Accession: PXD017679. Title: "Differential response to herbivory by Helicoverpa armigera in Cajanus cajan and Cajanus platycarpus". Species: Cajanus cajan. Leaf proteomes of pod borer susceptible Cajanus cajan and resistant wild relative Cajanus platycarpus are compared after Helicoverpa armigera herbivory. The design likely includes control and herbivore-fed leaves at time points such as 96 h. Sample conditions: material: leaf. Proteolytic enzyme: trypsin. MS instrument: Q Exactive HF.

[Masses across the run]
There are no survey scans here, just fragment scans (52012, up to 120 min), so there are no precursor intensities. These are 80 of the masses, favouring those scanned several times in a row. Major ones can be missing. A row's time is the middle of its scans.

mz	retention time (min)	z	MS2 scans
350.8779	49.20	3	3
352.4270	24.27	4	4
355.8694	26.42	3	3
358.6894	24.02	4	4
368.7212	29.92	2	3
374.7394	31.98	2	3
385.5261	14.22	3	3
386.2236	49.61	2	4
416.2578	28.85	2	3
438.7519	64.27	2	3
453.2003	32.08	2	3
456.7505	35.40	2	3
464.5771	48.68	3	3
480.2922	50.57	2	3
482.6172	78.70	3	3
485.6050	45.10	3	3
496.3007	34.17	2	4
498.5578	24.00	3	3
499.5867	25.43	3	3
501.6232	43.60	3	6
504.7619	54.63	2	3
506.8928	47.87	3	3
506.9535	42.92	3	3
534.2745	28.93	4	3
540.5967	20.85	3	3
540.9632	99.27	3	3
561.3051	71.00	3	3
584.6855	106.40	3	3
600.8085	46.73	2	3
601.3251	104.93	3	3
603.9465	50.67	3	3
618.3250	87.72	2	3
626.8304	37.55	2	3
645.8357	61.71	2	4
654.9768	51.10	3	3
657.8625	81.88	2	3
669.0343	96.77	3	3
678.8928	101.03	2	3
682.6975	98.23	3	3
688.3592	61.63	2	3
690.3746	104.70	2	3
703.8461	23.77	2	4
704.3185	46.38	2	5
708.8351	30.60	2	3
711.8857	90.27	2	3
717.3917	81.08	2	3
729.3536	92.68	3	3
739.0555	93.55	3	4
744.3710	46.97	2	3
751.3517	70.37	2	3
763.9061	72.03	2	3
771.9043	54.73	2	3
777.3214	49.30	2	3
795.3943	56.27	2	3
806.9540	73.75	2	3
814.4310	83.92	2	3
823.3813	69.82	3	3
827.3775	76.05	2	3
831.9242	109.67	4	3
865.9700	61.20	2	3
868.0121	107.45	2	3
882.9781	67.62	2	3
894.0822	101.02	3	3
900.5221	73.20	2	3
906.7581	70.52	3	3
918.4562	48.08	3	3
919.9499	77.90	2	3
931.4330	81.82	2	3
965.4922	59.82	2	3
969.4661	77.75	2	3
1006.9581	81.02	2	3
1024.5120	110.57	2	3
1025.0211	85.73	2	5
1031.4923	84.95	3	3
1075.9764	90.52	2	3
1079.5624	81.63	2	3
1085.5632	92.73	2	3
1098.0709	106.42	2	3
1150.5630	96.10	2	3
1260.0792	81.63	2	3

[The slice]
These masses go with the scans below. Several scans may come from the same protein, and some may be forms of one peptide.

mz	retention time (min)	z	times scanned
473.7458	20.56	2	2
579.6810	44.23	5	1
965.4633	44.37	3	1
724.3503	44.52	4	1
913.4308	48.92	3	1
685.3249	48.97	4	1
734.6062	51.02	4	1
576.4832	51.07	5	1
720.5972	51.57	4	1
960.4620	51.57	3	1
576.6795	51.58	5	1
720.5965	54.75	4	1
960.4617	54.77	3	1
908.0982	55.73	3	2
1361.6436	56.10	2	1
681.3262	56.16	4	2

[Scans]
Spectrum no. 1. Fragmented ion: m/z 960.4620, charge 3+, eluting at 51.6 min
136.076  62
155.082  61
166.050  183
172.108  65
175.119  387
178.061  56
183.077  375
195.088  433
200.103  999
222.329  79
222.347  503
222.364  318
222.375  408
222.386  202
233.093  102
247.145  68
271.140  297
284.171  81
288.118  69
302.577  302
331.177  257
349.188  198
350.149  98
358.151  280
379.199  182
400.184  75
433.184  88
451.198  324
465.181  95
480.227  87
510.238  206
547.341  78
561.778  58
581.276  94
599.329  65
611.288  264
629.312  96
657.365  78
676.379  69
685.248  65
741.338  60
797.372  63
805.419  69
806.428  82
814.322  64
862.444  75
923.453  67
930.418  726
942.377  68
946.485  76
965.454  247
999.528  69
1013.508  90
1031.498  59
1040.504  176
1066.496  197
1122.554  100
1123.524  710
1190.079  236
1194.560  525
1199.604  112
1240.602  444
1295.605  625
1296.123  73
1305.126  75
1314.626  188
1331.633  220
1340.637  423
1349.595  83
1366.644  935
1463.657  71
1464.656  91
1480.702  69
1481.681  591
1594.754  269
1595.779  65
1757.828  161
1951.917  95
Candidate: AQAETGEIKGHYLN[Deamidated]ATAGTC[Carbamidomethyl]EEMIKR [very strong, 99%]
Protein: Ribulose bisphosphate carboxylase large chain (rbcL, O63094)
Peak identities: 175.119 [y1]; 547.341 [y4]; 676.379 [y5]; 805.419 [y6]; 965.454 [y7]; 1066.496 [y8]; 1123.524 [y9]; 1194.560 [y10]; 1295.605 [y11]; 1366.644 [y12]; 1481.681 [y13]; 741.338 [y13^2]; 1594.754 [y14]; 1757.828 [y15]; 1951.917 [y17]; 1040.504 [y18^2]; 1190.079 [y21^2]; 1240.602 [y22^2]; 1305.126 [y23^2]; 1340.637 [y24^2]; 200.103 [b2]; 271.140 [b3]; 400.184 [b4]; 1122.554 [b11]; 561.778 [b11^2]; 1463.657 [y13-18]; 1464.656 [y13-17]; 1031.498 [y18-18^2]; 1296.123 [y23-18^2]; 1331.633 [y24-18^2]; 183.077 [b2-17]; 172.108 [a2]; 195.088 [int GH]; 288.118 [int ETG]; 358.151 [int GHY]; 136.076 [Imm-Y]

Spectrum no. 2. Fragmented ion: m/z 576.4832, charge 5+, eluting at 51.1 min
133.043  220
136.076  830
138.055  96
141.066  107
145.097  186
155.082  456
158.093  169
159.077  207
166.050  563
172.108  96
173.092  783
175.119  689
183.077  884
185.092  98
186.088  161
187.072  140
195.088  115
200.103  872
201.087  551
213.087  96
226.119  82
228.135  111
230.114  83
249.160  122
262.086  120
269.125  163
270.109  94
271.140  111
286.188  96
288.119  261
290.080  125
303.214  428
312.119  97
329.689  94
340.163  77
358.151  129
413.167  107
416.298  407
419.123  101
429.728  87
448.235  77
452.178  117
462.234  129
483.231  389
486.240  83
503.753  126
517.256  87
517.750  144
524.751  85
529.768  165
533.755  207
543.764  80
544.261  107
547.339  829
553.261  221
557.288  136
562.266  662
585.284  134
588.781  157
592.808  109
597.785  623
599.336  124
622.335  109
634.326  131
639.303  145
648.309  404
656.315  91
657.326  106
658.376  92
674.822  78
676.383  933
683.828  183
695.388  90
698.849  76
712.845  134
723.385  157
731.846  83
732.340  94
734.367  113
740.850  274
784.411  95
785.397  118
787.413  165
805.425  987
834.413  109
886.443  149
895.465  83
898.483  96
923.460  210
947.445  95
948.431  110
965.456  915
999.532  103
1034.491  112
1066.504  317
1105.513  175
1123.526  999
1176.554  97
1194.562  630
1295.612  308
Compared with scan 1, the neutral mass is about 0.98 Da lighter. The peaks in common include that scan's y4, y5, y6, y7, y8, y9, y10 and y11. Moved by the same mass, divided by the ion's charge: that scan's y13^2 to 740.850.
Candidate: AQAETGEIKGHYLNATAGTC[Carbamidomethyl]EEMIKR [very strong, 99%]
Protein: Ribulose bisphosphate carboxylase large chain (rbcL, O63094)
Peak identities: 175.119 [y1]; 303.214 [y2]; 416.298 [y3]; 547.339 [y4]; 676.383 [y5]; 805.425 [y6]; 965.456 [y7]; 483.231 [y7^2]; 1066.504 [y8]; 533.755 [y8^2]; 1123.526 [y9]; 562.266 [y9^2]; 1194.562 [y10]; 597.785 [y10^2]; 1295.612 [y11]; 648.309 [y11^2]; 683.828 [y12^2]; 740.850 [y13^2]; 947.445 [y16^2]; 200.103 [b2]; 271.140 [b3]; 158.093 [y1-17]; 286.188 [y2-17]; 658.376 [y5-18]; 329.689 [y5-18^2]; 787.413 [y6-18]; 948.431 [y7-17]; 524.751 [y8-18^2]; 1176.554 [y10-18]; 588.781 [y10-18^2]; 639.303 [y11-18^2]; 674.822 [y12-18^2]; 731.846 [y13-18^2]; 732.340 [y13-17^2]; 183.077 [b2-17]; 834.413 [b16-17^2]; 172.108 [a2]; 141.066 [int TG-18]; 145.097 [int AT-28]; 155.082 [int AT-18]; 159.077 [int TG]; 173.092 [int AT]; 186.088 [int NA]; 187.072 [int GE]; 195.088 [int GH]; 201.087 [int AE]; 228.135 [int LN]; 230.114 [int TAG]; 262.086 [int TC[Carbamidomethyl]]; 270.109 [int ETG-18]; 288.119 [int ETG]; 290.080 [int C[Carbamidomethyl]E]; 358.151 [int GHY]; 419.123 [int C[Carbamidomethyl]EE]; 462.234 [int YLNA]; 133.043 [Imm-C(cam)]; 136.076 [Imm-Y]

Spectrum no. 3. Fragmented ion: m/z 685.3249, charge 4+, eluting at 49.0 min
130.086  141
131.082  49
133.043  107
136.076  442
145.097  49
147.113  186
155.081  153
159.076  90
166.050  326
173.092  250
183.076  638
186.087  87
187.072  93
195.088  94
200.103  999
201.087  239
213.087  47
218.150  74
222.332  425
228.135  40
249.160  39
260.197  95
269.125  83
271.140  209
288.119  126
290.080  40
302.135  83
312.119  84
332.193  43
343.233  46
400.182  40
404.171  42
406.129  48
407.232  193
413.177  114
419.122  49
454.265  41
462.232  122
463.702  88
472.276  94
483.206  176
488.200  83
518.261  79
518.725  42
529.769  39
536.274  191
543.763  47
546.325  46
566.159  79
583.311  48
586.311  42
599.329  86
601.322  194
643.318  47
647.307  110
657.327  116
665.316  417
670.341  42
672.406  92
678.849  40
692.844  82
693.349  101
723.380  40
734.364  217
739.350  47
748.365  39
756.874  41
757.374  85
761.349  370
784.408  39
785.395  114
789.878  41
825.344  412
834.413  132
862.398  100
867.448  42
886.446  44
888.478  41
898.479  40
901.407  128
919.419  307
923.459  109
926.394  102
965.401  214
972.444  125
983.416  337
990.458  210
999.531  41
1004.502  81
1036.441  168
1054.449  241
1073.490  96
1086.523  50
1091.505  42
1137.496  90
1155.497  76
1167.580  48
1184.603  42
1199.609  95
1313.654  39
Against scan 2, this peptide measures about 140.11 Da lighter. Shared peaks include scan 2's b2 and b3. Moved by the same mass, divided by the ion's charge: that scan's y4 to 407.232 (y3 here), y5 to 536.274 (y4 here), y6 to 665.316 (y5 here), y7 to 825.344 (y6 here), y7^2 to 413.177 (y6^2 here).
Candidate: AQAETGEIKGHYLNATAGTC[Carbamidomethyl]EEM[Oxidation]IK [very strong, 99%]
Protein: Ribulose bisphosphate carboxylase large chain (rbcL, O63094)
Peak identities: 147.113 [y1]; 260.197 [y2]; 407.232 [y3]; 536.274 [y4]; 665.316 [y5]; 825.344 [y6]; 413.177 [y6^2]; 926.394 [y7]; 463.702 [y7^2]; 983.416 [y8]; 1054.449 [y9]; 1155.497 [y10]; 200.103 [b2]; 271.140 [b3]; 400.182 [b4]; 756.874 [b14^2]; 130.086 [y1-17]; 343.233 [y3-64]; 472.276 [y4-64]; 518.261 [y4-18]; 601.322 [y5-64]; 647.307 [y5-18]; 761.349 [y6-64]; 404.171 [y6-18^2]; 862.398 [y7-64]; 919.419 [y8-64]; 965.401 [y8-18]; 483.206 [y8-18^2]; 990.458 [y9-64]; 1036.441 [y9-18]; 518.725 [y9-18^2]; 1091.505 [y10-64]; 1137.496 [y10-18]; 183.076 [b2-17]; 748.365 [b14-17^2]; 131.082 [int TG-28]; 145.097 [int AT-28]; 155.081 [int AT-18]; 159.076 [int TG]; 173.092 [int AT]; 186.087 [int NA]; 187.072 [int GE]; 195.088 [int GH]; 201.087 [int AE]; 228.135 [int LN]; 288.119 [int ETG]; 290.080 [int C[Carbamidomethyl]E]; 302.135 [int AET]; 406.129 [int EEM[Oxidation]]; 419.122 [int C[Carbamidomethyl]EE]; 462.232 [int YLNA]; 566.159 [int C[Carbamidomethyl]EEM[Oxidation]]; 133.043 [Imm-C(cam)]; 136.076 [Imm-Y]

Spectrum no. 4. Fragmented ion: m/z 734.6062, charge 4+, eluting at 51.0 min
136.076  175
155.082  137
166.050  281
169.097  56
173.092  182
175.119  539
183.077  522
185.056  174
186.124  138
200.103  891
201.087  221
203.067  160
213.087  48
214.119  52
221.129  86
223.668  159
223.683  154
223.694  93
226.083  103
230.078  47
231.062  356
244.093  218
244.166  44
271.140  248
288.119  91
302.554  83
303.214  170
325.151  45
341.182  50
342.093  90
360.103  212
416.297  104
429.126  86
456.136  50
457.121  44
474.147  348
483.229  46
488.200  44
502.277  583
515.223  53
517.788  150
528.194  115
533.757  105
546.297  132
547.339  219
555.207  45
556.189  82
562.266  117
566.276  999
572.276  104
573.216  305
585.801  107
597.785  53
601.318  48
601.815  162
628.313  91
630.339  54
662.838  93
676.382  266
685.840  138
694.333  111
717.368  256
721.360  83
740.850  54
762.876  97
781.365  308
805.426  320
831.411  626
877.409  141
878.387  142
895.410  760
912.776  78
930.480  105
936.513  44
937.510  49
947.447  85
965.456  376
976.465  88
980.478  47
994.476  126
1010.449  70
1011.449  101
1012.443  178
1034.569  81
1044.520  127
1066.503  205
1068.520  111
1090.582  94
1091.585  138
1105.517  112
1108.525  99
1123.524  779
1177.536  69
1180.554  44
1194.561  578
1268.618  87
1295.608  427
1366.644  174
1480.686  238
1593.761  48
Candidate: AQAETGEIK[Carbamidomethyl]GHYLNATAGTC[Carbamidomethyl]EEMIKR [weak, 45%]; or AQAETGEIKGH[Carbamidomethyl]YLNATAGTC[Carbamidomethyl]EEMIKR [very weak, 25%]; or other [very weak, 30%]
Protein: Ribulose bisphosphate carboxylase large chain (rbcL, O63094), if the peptide is right
Peak identities for the first candidate: 175.119 [y1]; 303.214 [y2]; 416.297 [y3]; 547.339 [y4]; 676.382 [y5]; 805.426 [y6]; 965.456 [y7]; 483.229 [y7^2]; 1066.503 [y8]; 533.757 [y8^2]; 1123.524 [y9]; 562.266 [y9^2]; 1194.561 [y10]; 597.785 [y10^2]; 1295.608 [y11]; 1366.644 [y12]; 1480.686 [y13]; 740.850 [y13^2]; 1593.761 [y14]; 947.447 [y16^2]; 1068.520 [y18^2]; 1268.618 [y22^2]; 912.776 [y24^3]; 200.103 [b2]; 271.140 [b3]; 1105.517 [y9-18]; 1177.536 [y10-17]; 183.077 [b2-17]; 155.082 [int AT-18]; 173.092 [int AT]; 201.087 [int AE]; 288.119 [int ETG]; 136.076 [Imm-Y]

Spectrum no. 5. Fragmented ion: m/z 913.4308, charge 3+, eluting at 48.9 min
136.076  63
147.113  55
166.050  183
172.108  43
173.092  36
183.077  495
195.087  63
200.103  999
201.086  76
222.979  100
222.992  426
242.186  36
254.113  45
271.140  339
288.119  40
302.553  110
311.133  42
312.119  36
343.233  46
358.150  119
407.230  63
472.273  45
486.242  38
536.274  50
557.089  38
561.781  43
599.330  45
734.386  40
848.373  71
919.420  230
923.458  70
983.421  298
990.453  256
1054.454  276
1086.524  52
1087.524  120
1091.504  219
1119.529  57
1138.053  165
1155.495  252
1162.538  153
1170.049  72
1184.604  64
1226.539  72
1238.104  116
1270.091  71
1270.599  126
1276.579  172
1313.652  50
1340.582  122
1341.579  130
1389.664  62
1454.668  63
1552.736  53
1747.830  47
The same neutral mass as scan 3, in a different charge state and at about the same time. Shared peaks include that scan's b2, b3, y1, y3, y4, y8, y9 and y10.
Candidate: AQAETGEIKGHYLNATAGTC[Carbamidomethyl]EEM[Oxidation]IK [very strong, 99%]
Protein: Ribulose bisphosphate carboxylase large chain (rbcL, O63094)
Peak identities: 147.113 [y1]; 407.230 [y3]; 536.274 [y4]; 983.421 [y8]; 1054.454 [y9]; 1155.495 [y10]; 1226.539 [y11]; 1340.582 [y12]; 1119.529 [y20^2]; 1170.049 [y21^2]; 1270.091 [y23^2]; 200.103 [b2]; 271.140 [b3]; 561.781 [b11^2]; 242.186 [y2-18]; 343.233 [y3-64]; 472.273 [y4-64]; 919.420 [y8-64]; 990.453 [y9-64]; 1091.504 [y10-64]; 1162.538 [y11-64]; 1276.579 [y12-64]; 1389.664 [y13-64]; 1552.736 [y14-64]; 1087.524 [y20-64^2]; 1138.053 [y21-64^2]; 183.077 [b2-17]; 254.113 [b3-17]; 172.108 [a2]; 173.092 [int AT]; 195.087 [int GH]; 201.086 [int AE]; 288.119 [int ETG]; 358.150 [int GHY]; 486.242 [int KGHY]; 136.076 [Imm-Y]; 1270.599 [y23^2 13C]; 1341.579 [y12 13C]

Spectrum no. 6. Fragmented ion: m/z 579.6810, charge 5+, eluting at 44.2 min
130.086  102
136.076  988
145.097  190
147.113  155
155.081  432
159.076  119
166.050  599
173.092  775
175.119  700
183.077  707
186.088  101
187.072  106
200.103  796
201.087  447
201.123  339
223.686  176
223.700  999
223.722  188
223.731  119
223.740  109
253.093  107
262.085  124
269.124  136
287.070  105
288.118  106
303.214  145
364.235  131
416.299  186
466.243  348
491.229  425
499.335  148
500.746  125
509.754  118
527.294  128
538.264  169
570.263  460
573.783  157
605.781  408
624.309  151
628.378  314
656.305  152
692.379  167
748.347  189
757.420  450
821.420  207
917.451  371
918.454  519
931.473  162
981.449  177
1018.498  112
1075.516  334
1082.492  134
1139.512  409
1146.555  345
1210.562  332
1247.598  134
Relative to scan 2, the neutral mass is about 15.99 Da heavier. Recurring here: scan 2's b2, y1, y2 and y3. Moved by the same mass, divided by the ion's charge: scan 2's y5 to 692.379, y6 to 821.420, y7 to 981.449, y7^2 to 491.229, y8 to 1082.492.
Candidate: AQAETGEIKGHYLNATAGTC[Carbamidomethyl]EEM[Oxidation]IKR [strong, 90%]
Protein: Ribulose bisphosphate carboxylase large chain (rbcL, O63094)
Peak identities: 175.119 [y1]; 303.214 [y2]; 416.299 [y3]; 692.379 [y5]; 821.420 [y6]; 981.449 [y7]; 491.229 [y7^2]; 1082.492 [y8]; 1139.512 [y9]; 570.263 [y9^2]; 1210.562 [y10]; 605.781 [y10^2]; 656.305 [y11^2]; 200.103 [b2]; 499.335 [y4-64]; 628.378 [y5-64]; 757.420 [y6-64]; 917.451 [y7-64]; 1018.498 [y8-64]; 1075.516 [y9-64]; 538.264 [y9-64^2]; 1146.555 [y10-64]; 573.783 [y10-64^2]; 1247.598 [y11-64]; 624.309 [y11-64^2]; 183.077 [b2-17]; 288.118 [int ETG]; 136.076 [Imm-Y]

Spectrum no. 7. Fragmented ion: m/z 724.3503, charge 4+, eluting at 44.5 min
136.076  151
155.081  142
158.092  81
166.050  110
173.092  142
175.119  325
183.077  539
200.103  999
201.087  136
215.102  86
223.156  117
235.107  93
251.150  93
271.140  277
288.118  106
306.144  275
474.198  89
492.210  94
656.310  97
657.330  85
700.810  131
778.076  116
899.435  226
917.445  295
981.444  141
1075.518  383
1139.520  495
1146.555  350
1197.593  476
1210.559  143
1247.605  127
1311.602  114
The same neutral mass as scan 6, in a different charge state and at about the same time. The peaks in common include scan 6's b2, y1, y7, y9, y10 and y11^2.
Candidate: AQAETGEIKGHYLNATAGTC[Carbamidomethyl]EEM[Oxidation]IKR [strong, 90%]
Protein: Ribulose bisphosphate carboxylase large chain (rbcL, O63094)
Peak identities: 175.119 [y1]; 981.444 [y7]; 1139.520 [y9]; 1210.559 [y10]; 1311.602 [y11]; 656.310 [y11^2]; 1197.593 [y21^2]; 200.103 [b2]; 271.140 [b3]; 158.092 [y1-17]; 917.445 [y7-64]; 1075.518 [y9-64]; 1146.555 [y10-64]; 1247.605 [y11-64]; 183.077 [b2-17]; 155.081 [int AT-18]; 173.092 [int AT]; 201.087 [int AE]; 288.118 [int ETG]; 136.076 [Imm-Y]

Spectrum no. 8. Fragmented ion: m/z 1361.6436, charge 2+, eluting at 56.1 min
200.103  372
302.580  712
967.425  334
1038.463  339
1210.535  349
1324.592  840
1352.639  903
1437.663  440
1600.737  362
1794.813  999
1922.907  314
Against scan 3, this peptide measures about 16.00 Da lighter. Shared peaks include that scan's b2. Moved by the same mass: scan 3's y8 to 967.425, y9 to 1038.463.
Candidate: AQAETGEIKGHYLNATAGTC[Carbamidomethyl]EEMIK [strong, 90%]
Protein: Ribulose bisphosphate carboxylase large chain (rbcL, O63094)
Peak identities: 967.425 [y8]; 1038.463 [y9]; 1210.535 [y11]; 1324.592 [y12]; 1437.663 [y13]; 1600.737 [y14]; 1794.813 [y16]; 1922.907 [y17]; 200.103 [b2]; 1352.639 [p-18^2]

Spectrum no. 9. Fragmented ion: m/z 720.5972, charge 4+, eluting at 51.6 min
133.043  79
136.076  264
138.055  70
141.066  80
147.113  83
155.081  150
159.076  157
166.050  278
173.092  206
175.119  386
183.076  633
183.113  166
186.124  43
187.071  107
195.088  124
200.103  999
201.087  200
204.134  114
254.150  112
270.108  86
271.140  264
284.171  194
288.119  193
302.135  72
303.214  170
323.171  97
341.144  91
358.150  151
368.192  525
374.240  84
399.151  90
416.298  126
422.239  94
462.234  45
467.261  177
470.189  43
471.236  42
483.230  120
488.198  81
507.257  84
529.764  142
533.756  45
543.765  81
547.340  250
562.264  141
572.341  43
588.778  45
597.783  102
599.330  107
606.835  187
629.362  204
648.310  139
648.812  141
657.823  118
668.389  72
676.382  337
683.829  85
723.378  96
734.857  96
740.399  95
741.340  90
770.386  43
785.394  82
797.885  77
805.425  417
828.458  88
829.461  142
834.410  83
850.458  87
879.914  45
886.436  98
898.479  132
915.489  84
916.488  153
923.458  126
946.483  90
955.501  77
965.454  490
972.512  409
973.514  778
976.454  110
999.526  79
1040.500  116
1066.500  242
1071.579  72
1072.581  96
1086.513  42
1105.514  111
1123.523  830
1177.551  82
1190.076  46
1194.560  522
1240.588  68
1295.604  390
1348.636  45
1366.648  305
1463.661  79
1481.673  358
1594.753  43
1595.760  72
Same neutral mass as scan 1, in a different charge state and at about the same time. Shared peaks include that scan's y11, y12, y13, y13^2, y14, y18^2, y21^2 and y22^2.
Candidate: AQAETGEIKGHYLN[Deamidated]ATAGTC[Carbamidomethyl]EEMIKR [very strong, 99%]
Protein: Ribulose bisphosphate carboxylase large chain (rbcL, O63094)
Peak identities: 175.119 [y1]; 303.214 [y2]; 416.298 [y3]; 547.340 [y4]; 676.382 [y5]; 805.425 [y6]; 965.454 [y7]; 483.230 [y7^2]; 1066.500 [y8]; 533.756 [y8^2]; 1123.523 [y9]; 562.264 [y9^2]; 1194.560 [y10]; 597.783 [y10^2]; 1295.604 [y11]; 648.310 [y11^2]; 1366.648 [y12]; 683.829 [y12^2]; 1481.673 [y13]; 741.340 [y13^2]; 1594.753 [y14]; 797.885 [y14^2]; 976.454 [y17^2]; 1040.500 [y18^2]; 1190.076 [y21^2]; 1240.588 [y22^2]; 200.103 [b2]; 271.140 [b3]; 588.778 [y10-18^2]; 1348.636 [y12-18]; 1463.661 [y13-18]; 183.076 [b2-17]; 834.410 [b16-18^2]; 141.066 [int TG-18]; 155.081 [int AT-18]; 159.076 [int TG]; 173.092 [int AT]; 186.124 [int KG]; 187.071 [int GE]; 195.088 [int GH]; 201.087 [int AE]; 270.108 [int ETG-18]; 288.119 [int ETG]; 302.135 [int AET]; 358.150 [int GHY]; 471.236 [int GHYL]; 133.043 [Imm-C(cam)]; 136.076 [Imm-Y]; 648.812 [y11^2 13C]; 1595.760 [y14 13C]

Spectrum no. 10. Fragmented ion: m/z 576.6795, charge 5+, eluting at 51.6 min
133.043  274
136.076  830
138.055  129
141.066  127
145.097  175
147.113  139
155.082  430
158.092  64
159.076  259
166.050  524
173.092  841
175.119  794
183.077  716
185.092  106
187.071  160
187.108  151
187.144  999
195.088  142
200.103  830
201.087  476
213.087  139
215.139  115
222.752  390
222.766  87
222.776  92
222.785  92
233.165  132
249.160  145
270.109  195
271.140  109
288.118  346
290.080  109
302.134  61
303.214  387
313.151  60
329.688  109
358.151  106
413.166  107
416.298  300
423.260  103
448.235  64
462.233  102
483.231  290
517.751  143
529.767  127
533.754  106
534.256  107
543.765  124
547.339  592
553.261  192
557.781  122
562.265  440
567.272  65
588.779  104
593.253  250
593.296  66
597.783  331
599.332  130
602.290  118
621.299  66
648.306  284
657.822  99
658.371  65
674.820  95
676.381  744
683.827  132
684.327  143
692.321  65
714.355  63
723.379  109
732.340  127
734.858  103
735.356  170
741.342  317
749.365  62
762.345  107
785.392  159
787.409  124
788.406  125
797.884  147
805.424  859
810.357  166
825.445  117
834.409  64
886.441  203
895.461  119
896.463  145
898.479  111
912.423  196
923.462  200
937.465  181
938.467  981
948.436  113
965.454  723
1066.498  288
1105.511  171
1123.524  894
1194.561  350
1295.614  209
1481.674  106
Same neutral mass as scan 9, at another charge and at about the same time. The peaks in common include scan 9's y10, y10^2, y11, y11^2, y12^2, y13, y13^2 and y14^2.
Candidate: AQAETGEIKGHYLN[Deamidated]ATAGTC[Carbamidomethyl]EEMIKR [very strong, 98%]
Protein: Ribulose bisphosphate carboxylase large chain (rbcL, O63094)
Peak identities: 175.119 [y1]; 303.214 [y2]; 416.298 [y3]; 547.339 [y4]; 676.381 [y5]; 805.424 [y6]; 965.454 [y7]; 483.231 [y7^2]; 1066.498 [y8]; 533.754 [y8^2]; 1123.524 [y9]; 562.265 [y9^2]; 1194.561 [y10]; 597.783 [y10^2]; 1295.614 [y11]; 648.306 [y11^2]; 683.827 [y12^2]; 1481.674 [y13]; 741.342 [y13^2]; 797.884 [y14^2]; 200.103 [b2]; 271.140 [b3]; 692.321 [b20^3]; 158.092 [y1-17]; 658.371 [y5-18]; 329.688 [y5-18^2]; 787.409 [y6-18]; 948.436 [y7-17]; 588.779 [y10-18^2]; 674.820 [y12-18^2]; 732.340 [y13-18^2]; 183.077 [b2-17]; 834.409 [b16-18^2]; 141.066 [int TG-18]; 145.097 [int AT-28]; 155.082 [int AT-18]; 159.076 [int TG]; 173.092 [int AT]; 187.071 [int GE]; 195.088 [int GH]; 201.087 [int AE]; 270.109 [int ETG-18]; 288.118 [int ETG]; 290.080 [int C[Carbamidomethyl]E]; 302.134 [int AET]; 358.151 [int GHY]; 133.043 [Imm-C(cam)]; 136.076 [Imm-Y]; 534.256 [y8^2 13C]; 684.327 [y12^2 13C]; 788.406 [y6-18 13C]

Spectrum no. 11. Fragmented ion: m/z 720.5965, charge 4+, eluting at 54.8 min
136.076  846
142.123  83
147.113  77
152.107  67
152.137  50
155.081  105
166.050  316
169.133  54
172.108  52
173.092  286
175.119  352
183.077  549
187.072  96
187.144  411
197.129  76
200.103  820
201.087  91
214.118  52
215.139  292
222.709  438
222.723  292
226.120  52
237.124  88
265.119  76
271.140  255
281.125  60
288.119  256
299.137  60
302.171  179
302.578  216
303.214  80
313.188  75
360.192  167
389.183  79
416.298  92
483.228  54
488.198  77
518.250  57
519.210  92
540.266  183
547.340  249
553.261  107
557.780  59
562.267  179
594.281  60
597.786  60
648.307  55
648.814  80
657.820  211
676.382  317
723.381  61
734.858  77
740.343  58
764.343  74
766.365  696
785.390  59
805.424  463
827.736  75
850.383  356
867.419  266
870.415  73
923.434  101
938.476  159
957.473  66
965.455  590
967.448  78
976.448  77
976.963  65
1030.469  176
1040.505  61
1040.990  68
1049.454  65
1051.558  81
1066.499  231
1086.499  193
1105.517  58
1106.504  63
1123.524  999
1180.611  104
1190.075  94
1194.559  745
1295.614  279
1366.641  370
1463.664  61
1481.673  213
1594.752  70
Same precursor as scan 9, but 3 min later. Shared peaks include scan 9's y11, y11^2, y12, y13, y14, y17^2, y18^2 and y21^2.
Candidate: AQAETGEIKGHYLN[Deamidated]ATAGTC[Carbamidomethyl]EEMIKR [strong, 95%]
Protein: Ribulose bisphosphate carboxylase large chain (rbcL, O63094)
Peak identities: 175.119 [y1]; 303.214 [y2]; 416.298 [y3]; 547.340 [y4]; 676.382 [y5]; 805.424 [y6]; 965.455 [y7]; 483.228 [y7^2]; 1066.499 [y8]; 1123.524 [y9]; 562.267 [y9^2]; 1194.559 [y10]; 597.786 [y10^2]; 1295.614 [y11]; 648.307 [y11^2]; 1366.641 [y12]; 1481.673 [y13]; 1594.752 [y14]; 976.448 [y17^2]; 1040.505 [y18^2]; 1190.075 [y21^2]; 870.415 [y23^3]; 200.103 [b2]; 271.140 [b3]; 1106.504 [y9-17]; 1463.664 [y13-18]; 967.448 [y17-18^2]; 183.077 [b2-17]; 172.108 [a2]; 155.081 [int AT-18]; 173.092 [int AT]; 187.072 [int GE]; 201.087 [int AE]; 288.119 [int ETG]; 136.076 [Imm-Y]; 648.814 [y11^2 13C]

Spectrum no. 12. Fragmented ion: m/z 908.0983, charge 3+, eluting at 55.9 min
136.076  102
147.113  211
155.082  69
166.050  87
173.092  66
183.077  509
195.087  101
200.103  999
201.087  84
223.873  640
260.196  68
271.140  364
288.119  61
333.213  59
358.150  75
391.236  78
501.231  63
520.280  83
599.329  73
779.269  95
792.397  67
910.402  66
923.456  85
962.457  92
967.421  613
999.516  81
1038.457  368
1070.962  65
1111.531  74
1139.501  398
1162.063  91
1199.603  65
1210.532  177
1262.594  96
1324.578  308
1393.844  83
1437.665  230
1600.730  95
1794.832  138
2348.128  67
The same neutral mass as scan 8, at another charge and at about the same time. The peaks in common include scan 8's b2, y8, y9, y11, y12, y13, y14 and y16.
Candidate: AQAETGEIKGHYLNATAGTC[Carbamidomethyl]EEMIK [very strong, 99%]
Protein: Ribulose bisphosphate carboxylase large chain (rbcL, O63094)
Peak identities: 147.113 [y1]; 260.196 [y2]; 391.236 [y3]; 520.280 [y4]; 910.402 [y7]; 967.421 [y8]; 1038.457 [y9]; 1139.501 [y10]; 1210.532 [y11]; 1324.578 [y12]; 1437.665 [y13]; 1600.730 [y14]; 1794.832 [y16]; 1111.531 [y20^2]; 1162.063 [y21^2]; 200.103 [b2]; 271.140 [b3]; 501.231 [b5]; 792.397 [b15^2]; 183.077 [b2-17]; 155.082 [int AT-18]; 173.092 [int AT]; 195.087 [int GH]; 201.087 [int AE]; 288.119 [int ETG]; 358.150 [int GHY]; 136.076 [Imm-Y]

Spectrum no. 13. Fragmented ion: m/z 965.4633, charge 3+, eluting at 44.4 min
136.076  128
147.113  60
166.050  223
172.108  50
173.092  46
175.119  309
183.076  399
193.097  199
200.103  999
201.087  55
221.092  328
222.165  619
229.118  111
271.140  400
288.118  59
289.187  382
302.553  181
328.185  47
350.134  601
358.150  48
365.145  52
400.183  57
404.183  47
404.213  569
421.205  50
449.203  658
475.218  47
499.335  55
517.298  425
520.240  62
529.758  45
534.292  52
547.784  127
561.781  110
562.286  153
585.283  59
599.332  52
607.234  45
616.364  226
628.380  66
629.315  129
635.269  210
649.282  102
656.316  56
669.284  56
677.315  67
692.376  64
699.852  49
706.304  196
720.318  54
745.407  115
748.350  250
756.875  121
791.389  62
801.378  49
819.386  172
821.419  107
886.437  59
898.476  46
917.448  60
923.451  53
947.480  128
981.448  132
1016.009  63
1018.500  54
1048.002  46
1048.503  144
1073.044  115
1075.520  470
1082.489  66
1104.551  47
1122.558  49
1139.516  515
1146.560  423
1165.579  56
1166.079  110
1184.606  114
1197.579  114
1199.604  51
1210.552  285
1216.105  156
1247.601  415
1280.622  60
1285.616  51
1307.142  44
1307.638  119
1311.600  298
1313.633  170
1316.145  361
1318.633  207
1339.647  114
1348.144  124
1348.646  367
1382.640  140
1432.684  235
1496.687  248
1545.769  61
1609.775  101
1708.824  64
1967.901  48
The same neutral mass as scan 6, in a different charge state and at about the same time. The peaks in common include scan 6's b2, y1, y5, y6, y7, y8, y9 and y10.
Candidate: AQAETGEIKGHYLNATAGTC[Carbamidomethyl]EEM[Oxidation]IKR [very strong, 99%]
Protein: Ribulose bisphosphate carboxylase large chain (rbcL, O63094)
Peak identities: 175.119 [y1]; 692.376 [y5]; 821.419 [y6]; 981.448 [y7]; 1082.489 [y8]; 1139.516 [y9]; 1210.552 [y10]; 1311.600 [y11]; 1382.640 [y12]; 1496.687 [y13]; 1609.775 [y14]; 1048.002 [y18^2]; 1104.551 [y19^2]; 1197.579 [y21^2]; 1348.144 [y24^2]; 200.103 [b2]; 271.140 [b3]; 400.183 [b4]; 1122.558 [b11]; 561.781 [b11^2]; 1285.616 [b12]; 699.852 [b13^2]; 756.875 [b14^2]; 499.335 [y4-64]; 628.380 [y5-64]; 917.448 [y7-64]; 1018.500 [y8-64]; 1075.520 [y9-64]; 1146.560 [y10-64]; 1247.601 [y11-64]; 1318.633 [y12-64]; 1432.684 [y13-64]; 1545.769 [y14-64]; 1708.824 [y15-64]; 1016.009 [y18-64^2]; 1165.579 [y21-64^2]; 1316.145 [y24-64^2]; 183.076 [b2-17]; 669.284 [b7-18]; 172.108 [a2]; 288.118 [int ETG]; 358.150 [int GHY]; 136.076 [Imm-Y]; 562.286 [b11^2 13C]; 1166.079 [y21-64^2 13C]; 1348.646 [y24^2 13C]

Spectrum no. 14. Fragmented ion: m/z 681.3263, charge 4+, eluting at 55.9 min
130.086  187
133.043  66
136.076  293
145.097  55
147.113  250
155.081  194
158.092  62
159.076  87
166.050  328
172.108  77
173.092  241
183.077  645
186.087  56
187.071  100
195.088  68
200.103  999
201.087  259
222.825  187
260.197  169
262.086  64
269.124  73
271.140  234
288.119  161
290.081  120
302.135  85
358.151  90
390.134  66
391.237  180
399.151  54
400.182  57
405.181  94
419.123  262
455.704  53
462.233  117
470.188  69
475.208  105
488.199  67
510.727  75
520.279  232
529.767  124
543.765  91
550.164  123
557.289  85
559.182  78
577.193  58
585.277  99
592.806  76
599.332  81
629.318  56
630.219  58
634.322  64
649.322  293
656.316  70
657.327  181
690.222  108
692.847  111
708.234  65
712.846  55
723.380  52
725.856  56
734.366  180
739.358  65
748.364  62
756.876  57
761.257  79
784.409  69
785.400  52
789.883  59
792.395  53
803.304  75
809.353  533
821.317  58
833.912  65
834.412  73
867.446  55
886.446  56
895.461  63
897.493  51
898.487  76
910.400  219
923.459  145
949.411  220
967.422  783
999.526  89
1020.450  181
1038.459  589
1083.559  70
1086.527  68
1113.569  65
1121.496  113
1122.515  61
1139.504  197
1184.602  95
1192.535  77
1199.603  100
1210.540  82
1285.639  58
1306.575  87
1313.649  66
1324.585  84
The same neutral mass as scan 12, in a different charge state and at about the same time. Recurring here: that scan's y3, y4, y7, y8, y9, y10, y11 and y12.
Candidate: AQAETGEIKGHYLNATAGTC[Carbamidomethyl]EEMIK [very strong, 99%]
Protein: Ribulose bisphosphate carboxylase large chain (rbcL, O63094)
Peak identities: 147.113 [y1]; 260.197 [y2]; 391.237 [y3]; 520.279 [y4]; 649.322 [y5]; 809.353 [y6]; 405.181 [y6^2]; 910.400 [y7]; 455.704 [y7^2]; 967.422 [y8]; 1038.459 [y9]; 1139.504 [y10]; 1210.540 [y11]; 1324.585 [y12]; 200.103 [b2]; 271.140 [b3]; 400.182 [b4]; 756.876 [b14^2]; 792.395 [b15^2]; 130.086 [y1-17]; 949.411 [y8-18]; 475.208 [y8-18^2]; 1020.450 [y9-18]; 510.727 [y9-18^2]; 1121.496 [y10-18]; 1192.535 [y11-18]; 1306.575 [y12-18]; 183.077 [b2-17]; 748.364 [b14-17^2]; 833.912 [b16-18^2]; 834.412 [b16-17^2]; 172.108 [a2]; 145.097 [int AT-28]; 155.081 [int AT-18]; 158.092 [int NA-28]; 159.076 [int TG]; 173.092 [int AT]; 186.087 [int NA]; 187.071 [int GE]; 195.088 [int GH]; 201.087 [int AE]; 262.086 [int TC[Carbamidomethyl]]; 288.119 [int ETG]; 290.081 [int C[Carbamidomethyl]E]; 302.135 [int AET]; 358.151 [int GHY]; 390.134 [int EEM]; 419.123 [int C[Carbamidomethyl]EE]; 462.233 [int YLNA]; 550.164 [int C[Carbamidomethyl]EEM]; 133.043 [Imm-C(cam)]; 136.076 [Imm-Y]

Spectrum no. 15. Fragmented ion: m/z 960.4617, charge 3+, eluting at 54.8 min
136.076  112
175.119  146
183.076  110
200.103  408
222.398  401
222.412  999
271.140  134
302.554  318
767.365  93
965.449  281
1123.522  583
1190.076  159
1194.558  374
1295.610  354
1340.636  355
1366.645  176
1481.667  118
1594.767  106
Same precursor as scan 1, but 3 min later. The peaks in common include scan 1's y9, y10, y11, y12, y13, y14, y21^2 and y24^2.
Candidate: AQAETGEIKGHYLN[Deamidated]ATAGTC[Carbamidomethyl]EEMIKR [strong, 85%]; or other [very weak, 15%]
Protein: Ribulose bisphosphate carboxylase large chain (rbcL, O63094)
Peak identities: 175.119 [y1]; 965.449 [y7]; 1123.522 [y9]; 1194.558 [y10]; 1295.610 [y11]; 1366.645 [y12]; 1481.667 [y13]; 1594.767 [y14]; 1190.076 [y21^2]; 1340.636 [y24^2]; 200.103 [b2]; 271.140 [b3]; 183.076 [b2-17]; 136.076 [Imm-Y]

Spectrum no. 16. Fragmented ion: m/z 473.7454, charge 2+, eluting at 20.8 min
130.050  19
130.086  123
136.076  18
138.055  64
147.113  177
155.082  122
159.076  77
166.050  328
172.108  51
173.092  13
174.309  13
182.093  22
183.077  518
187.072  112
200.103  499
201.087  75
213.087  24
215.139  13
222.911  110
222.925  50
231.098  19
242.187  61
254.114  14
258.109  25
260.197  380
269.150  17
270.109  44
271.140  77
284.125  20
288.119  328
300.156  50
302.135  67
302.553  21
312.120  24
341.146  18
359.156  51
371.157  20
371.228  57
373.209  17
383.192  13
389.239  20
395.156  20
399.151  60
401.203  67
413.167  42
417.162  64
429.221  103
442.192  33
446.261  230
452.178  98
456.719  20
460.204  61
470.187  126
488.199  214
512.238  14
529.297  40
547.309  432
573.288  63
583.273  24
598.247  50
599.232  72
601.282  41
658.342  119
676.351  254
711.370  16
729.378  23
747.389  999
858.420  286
Compared with scan 12, the neutral mass is about 1775.80 Da lighter. The peaks in common include scan 12's b2, b3, y1 and y2.
Candidate: AQAETGEIK [very strong, 99%]
Protein: Ribulose bisphosphate carboxylase large chain (rbcL, O63094)
Peak identities: 147.113 [y1]; 260.197 [y2]; 389.239 [y3]; 446.261 [y4]; 547.309 [y5]; 676.351 [y6]; 747.389 [y7]; 200.103 [b2]; 271.140 [b3]; 130.086 [y1-17]; 242.187 [y2-18]; 371.228 [y3-18]; 529.297 [y5-18]; 658.342 [y6-18]; 729.378 [y7-18]; 858.420 [y8-17]; 429.221 [y8-18^2]; 182.093 [b2-18]; 183.077 [b2-17]; 254.114 [b3-17]; 172.108 [a2]; 159.076 [int TG]; 173.092 [int AE-28]; 187.072 [int GE]; 201.087 [int AE]; 213.087 [int ET-18]; 231.098 [int ET]; 270.109 [int ETG-18]; 284.125 [int AET-18]; 288.119 [int ETG]; 300.156 [int GEI]; 302.135 [int AET]; 359.156 [int AETG]; 401.203 [int TGEI]; 417.162 [int ETGE]

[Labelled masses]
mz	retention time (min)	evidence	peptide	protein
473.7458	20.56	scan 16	AQAETGEIK	rbcL
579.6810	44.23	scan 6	AQAETGEIKGHYLNATAGTC[Carbamidomethyl]EEM[Oxidation]IKR	rbcL
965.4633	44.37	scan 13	AQAETGEIKGHYLNATAGTC[Carbamidomethyl]EEM[Oxidation]IKR	rbcL
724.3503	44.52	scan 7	AQAETGEIKGHYLNATAGTC[Carbamidomethyl]EEM[Oxidation]IKR	rbcL
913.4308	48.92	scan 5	AQAETGEIKGHYLNATAGTC[Carbamidomethyl]EEM[Oxidation]IK	rbcL
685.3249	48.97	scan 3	AQAETGEIKGHYLNATAGTC[Carbamidomethyl]EEM[Oxidation]IK	rbcL
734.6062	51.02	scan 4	AQAETGEIK[Carbamidomethyl]GHYLNATAGTC[Carbamidomethyl]EEMIKR (only a guess)	rbcL, if the peptide is right
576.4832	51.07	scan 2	AQAETGEIKGHYLNATAGTC[Carbamidomethyl]EEMIKR	rbcL
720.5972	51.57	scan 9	AQAETGEIKGHYLN[Deamidated]ATAGTC[Carbamidomethyl]EEMIKR	rbcL
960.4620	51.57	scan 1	AQAETGEIKGHYLN[Deamidated]ATAGTC[Carbamidomethyl]EEMIKR	rbcL
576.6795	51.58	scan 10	AQAETGEIKGHYLN[Deamidated]ATAGTC[Carbamidomethyl]EEMIKR	rbcL
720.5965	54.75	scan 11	AQAETGEIKGHYLN[Deamidated]ATAGTC[Carbamidomethyl]EEMIKR	rbcL
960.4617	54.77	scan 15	AQAETGEIKGHYLN[Deamidated]ATAGTC[Carbamidomethyl]EEMIKR	rbcL
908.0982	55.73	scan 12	AQAETGEIKGHYLNATAGTC[Carbamidomethyl]EEMIK	rbcL
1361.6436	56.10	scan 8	AQAETGEIKGHYLNATAGTC[Carbamidomethyl]EEMIK	rbcL
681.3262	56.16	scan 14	AQAETGEIKGHYLNATAGTC[Carbamidomethyl]EEMIK	rbcL

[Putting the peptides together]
- Scans 1, 2, 3, 5, 6, 7, 8, 9, 10, 11, 12, 13, 14, 15 and 16: 3 peptides of Ribulose bisphosphate carboxylase large chain (rbcL, O63094). These scans cover residues 228-253 of its 473 residues. Scan 4 may belong here too.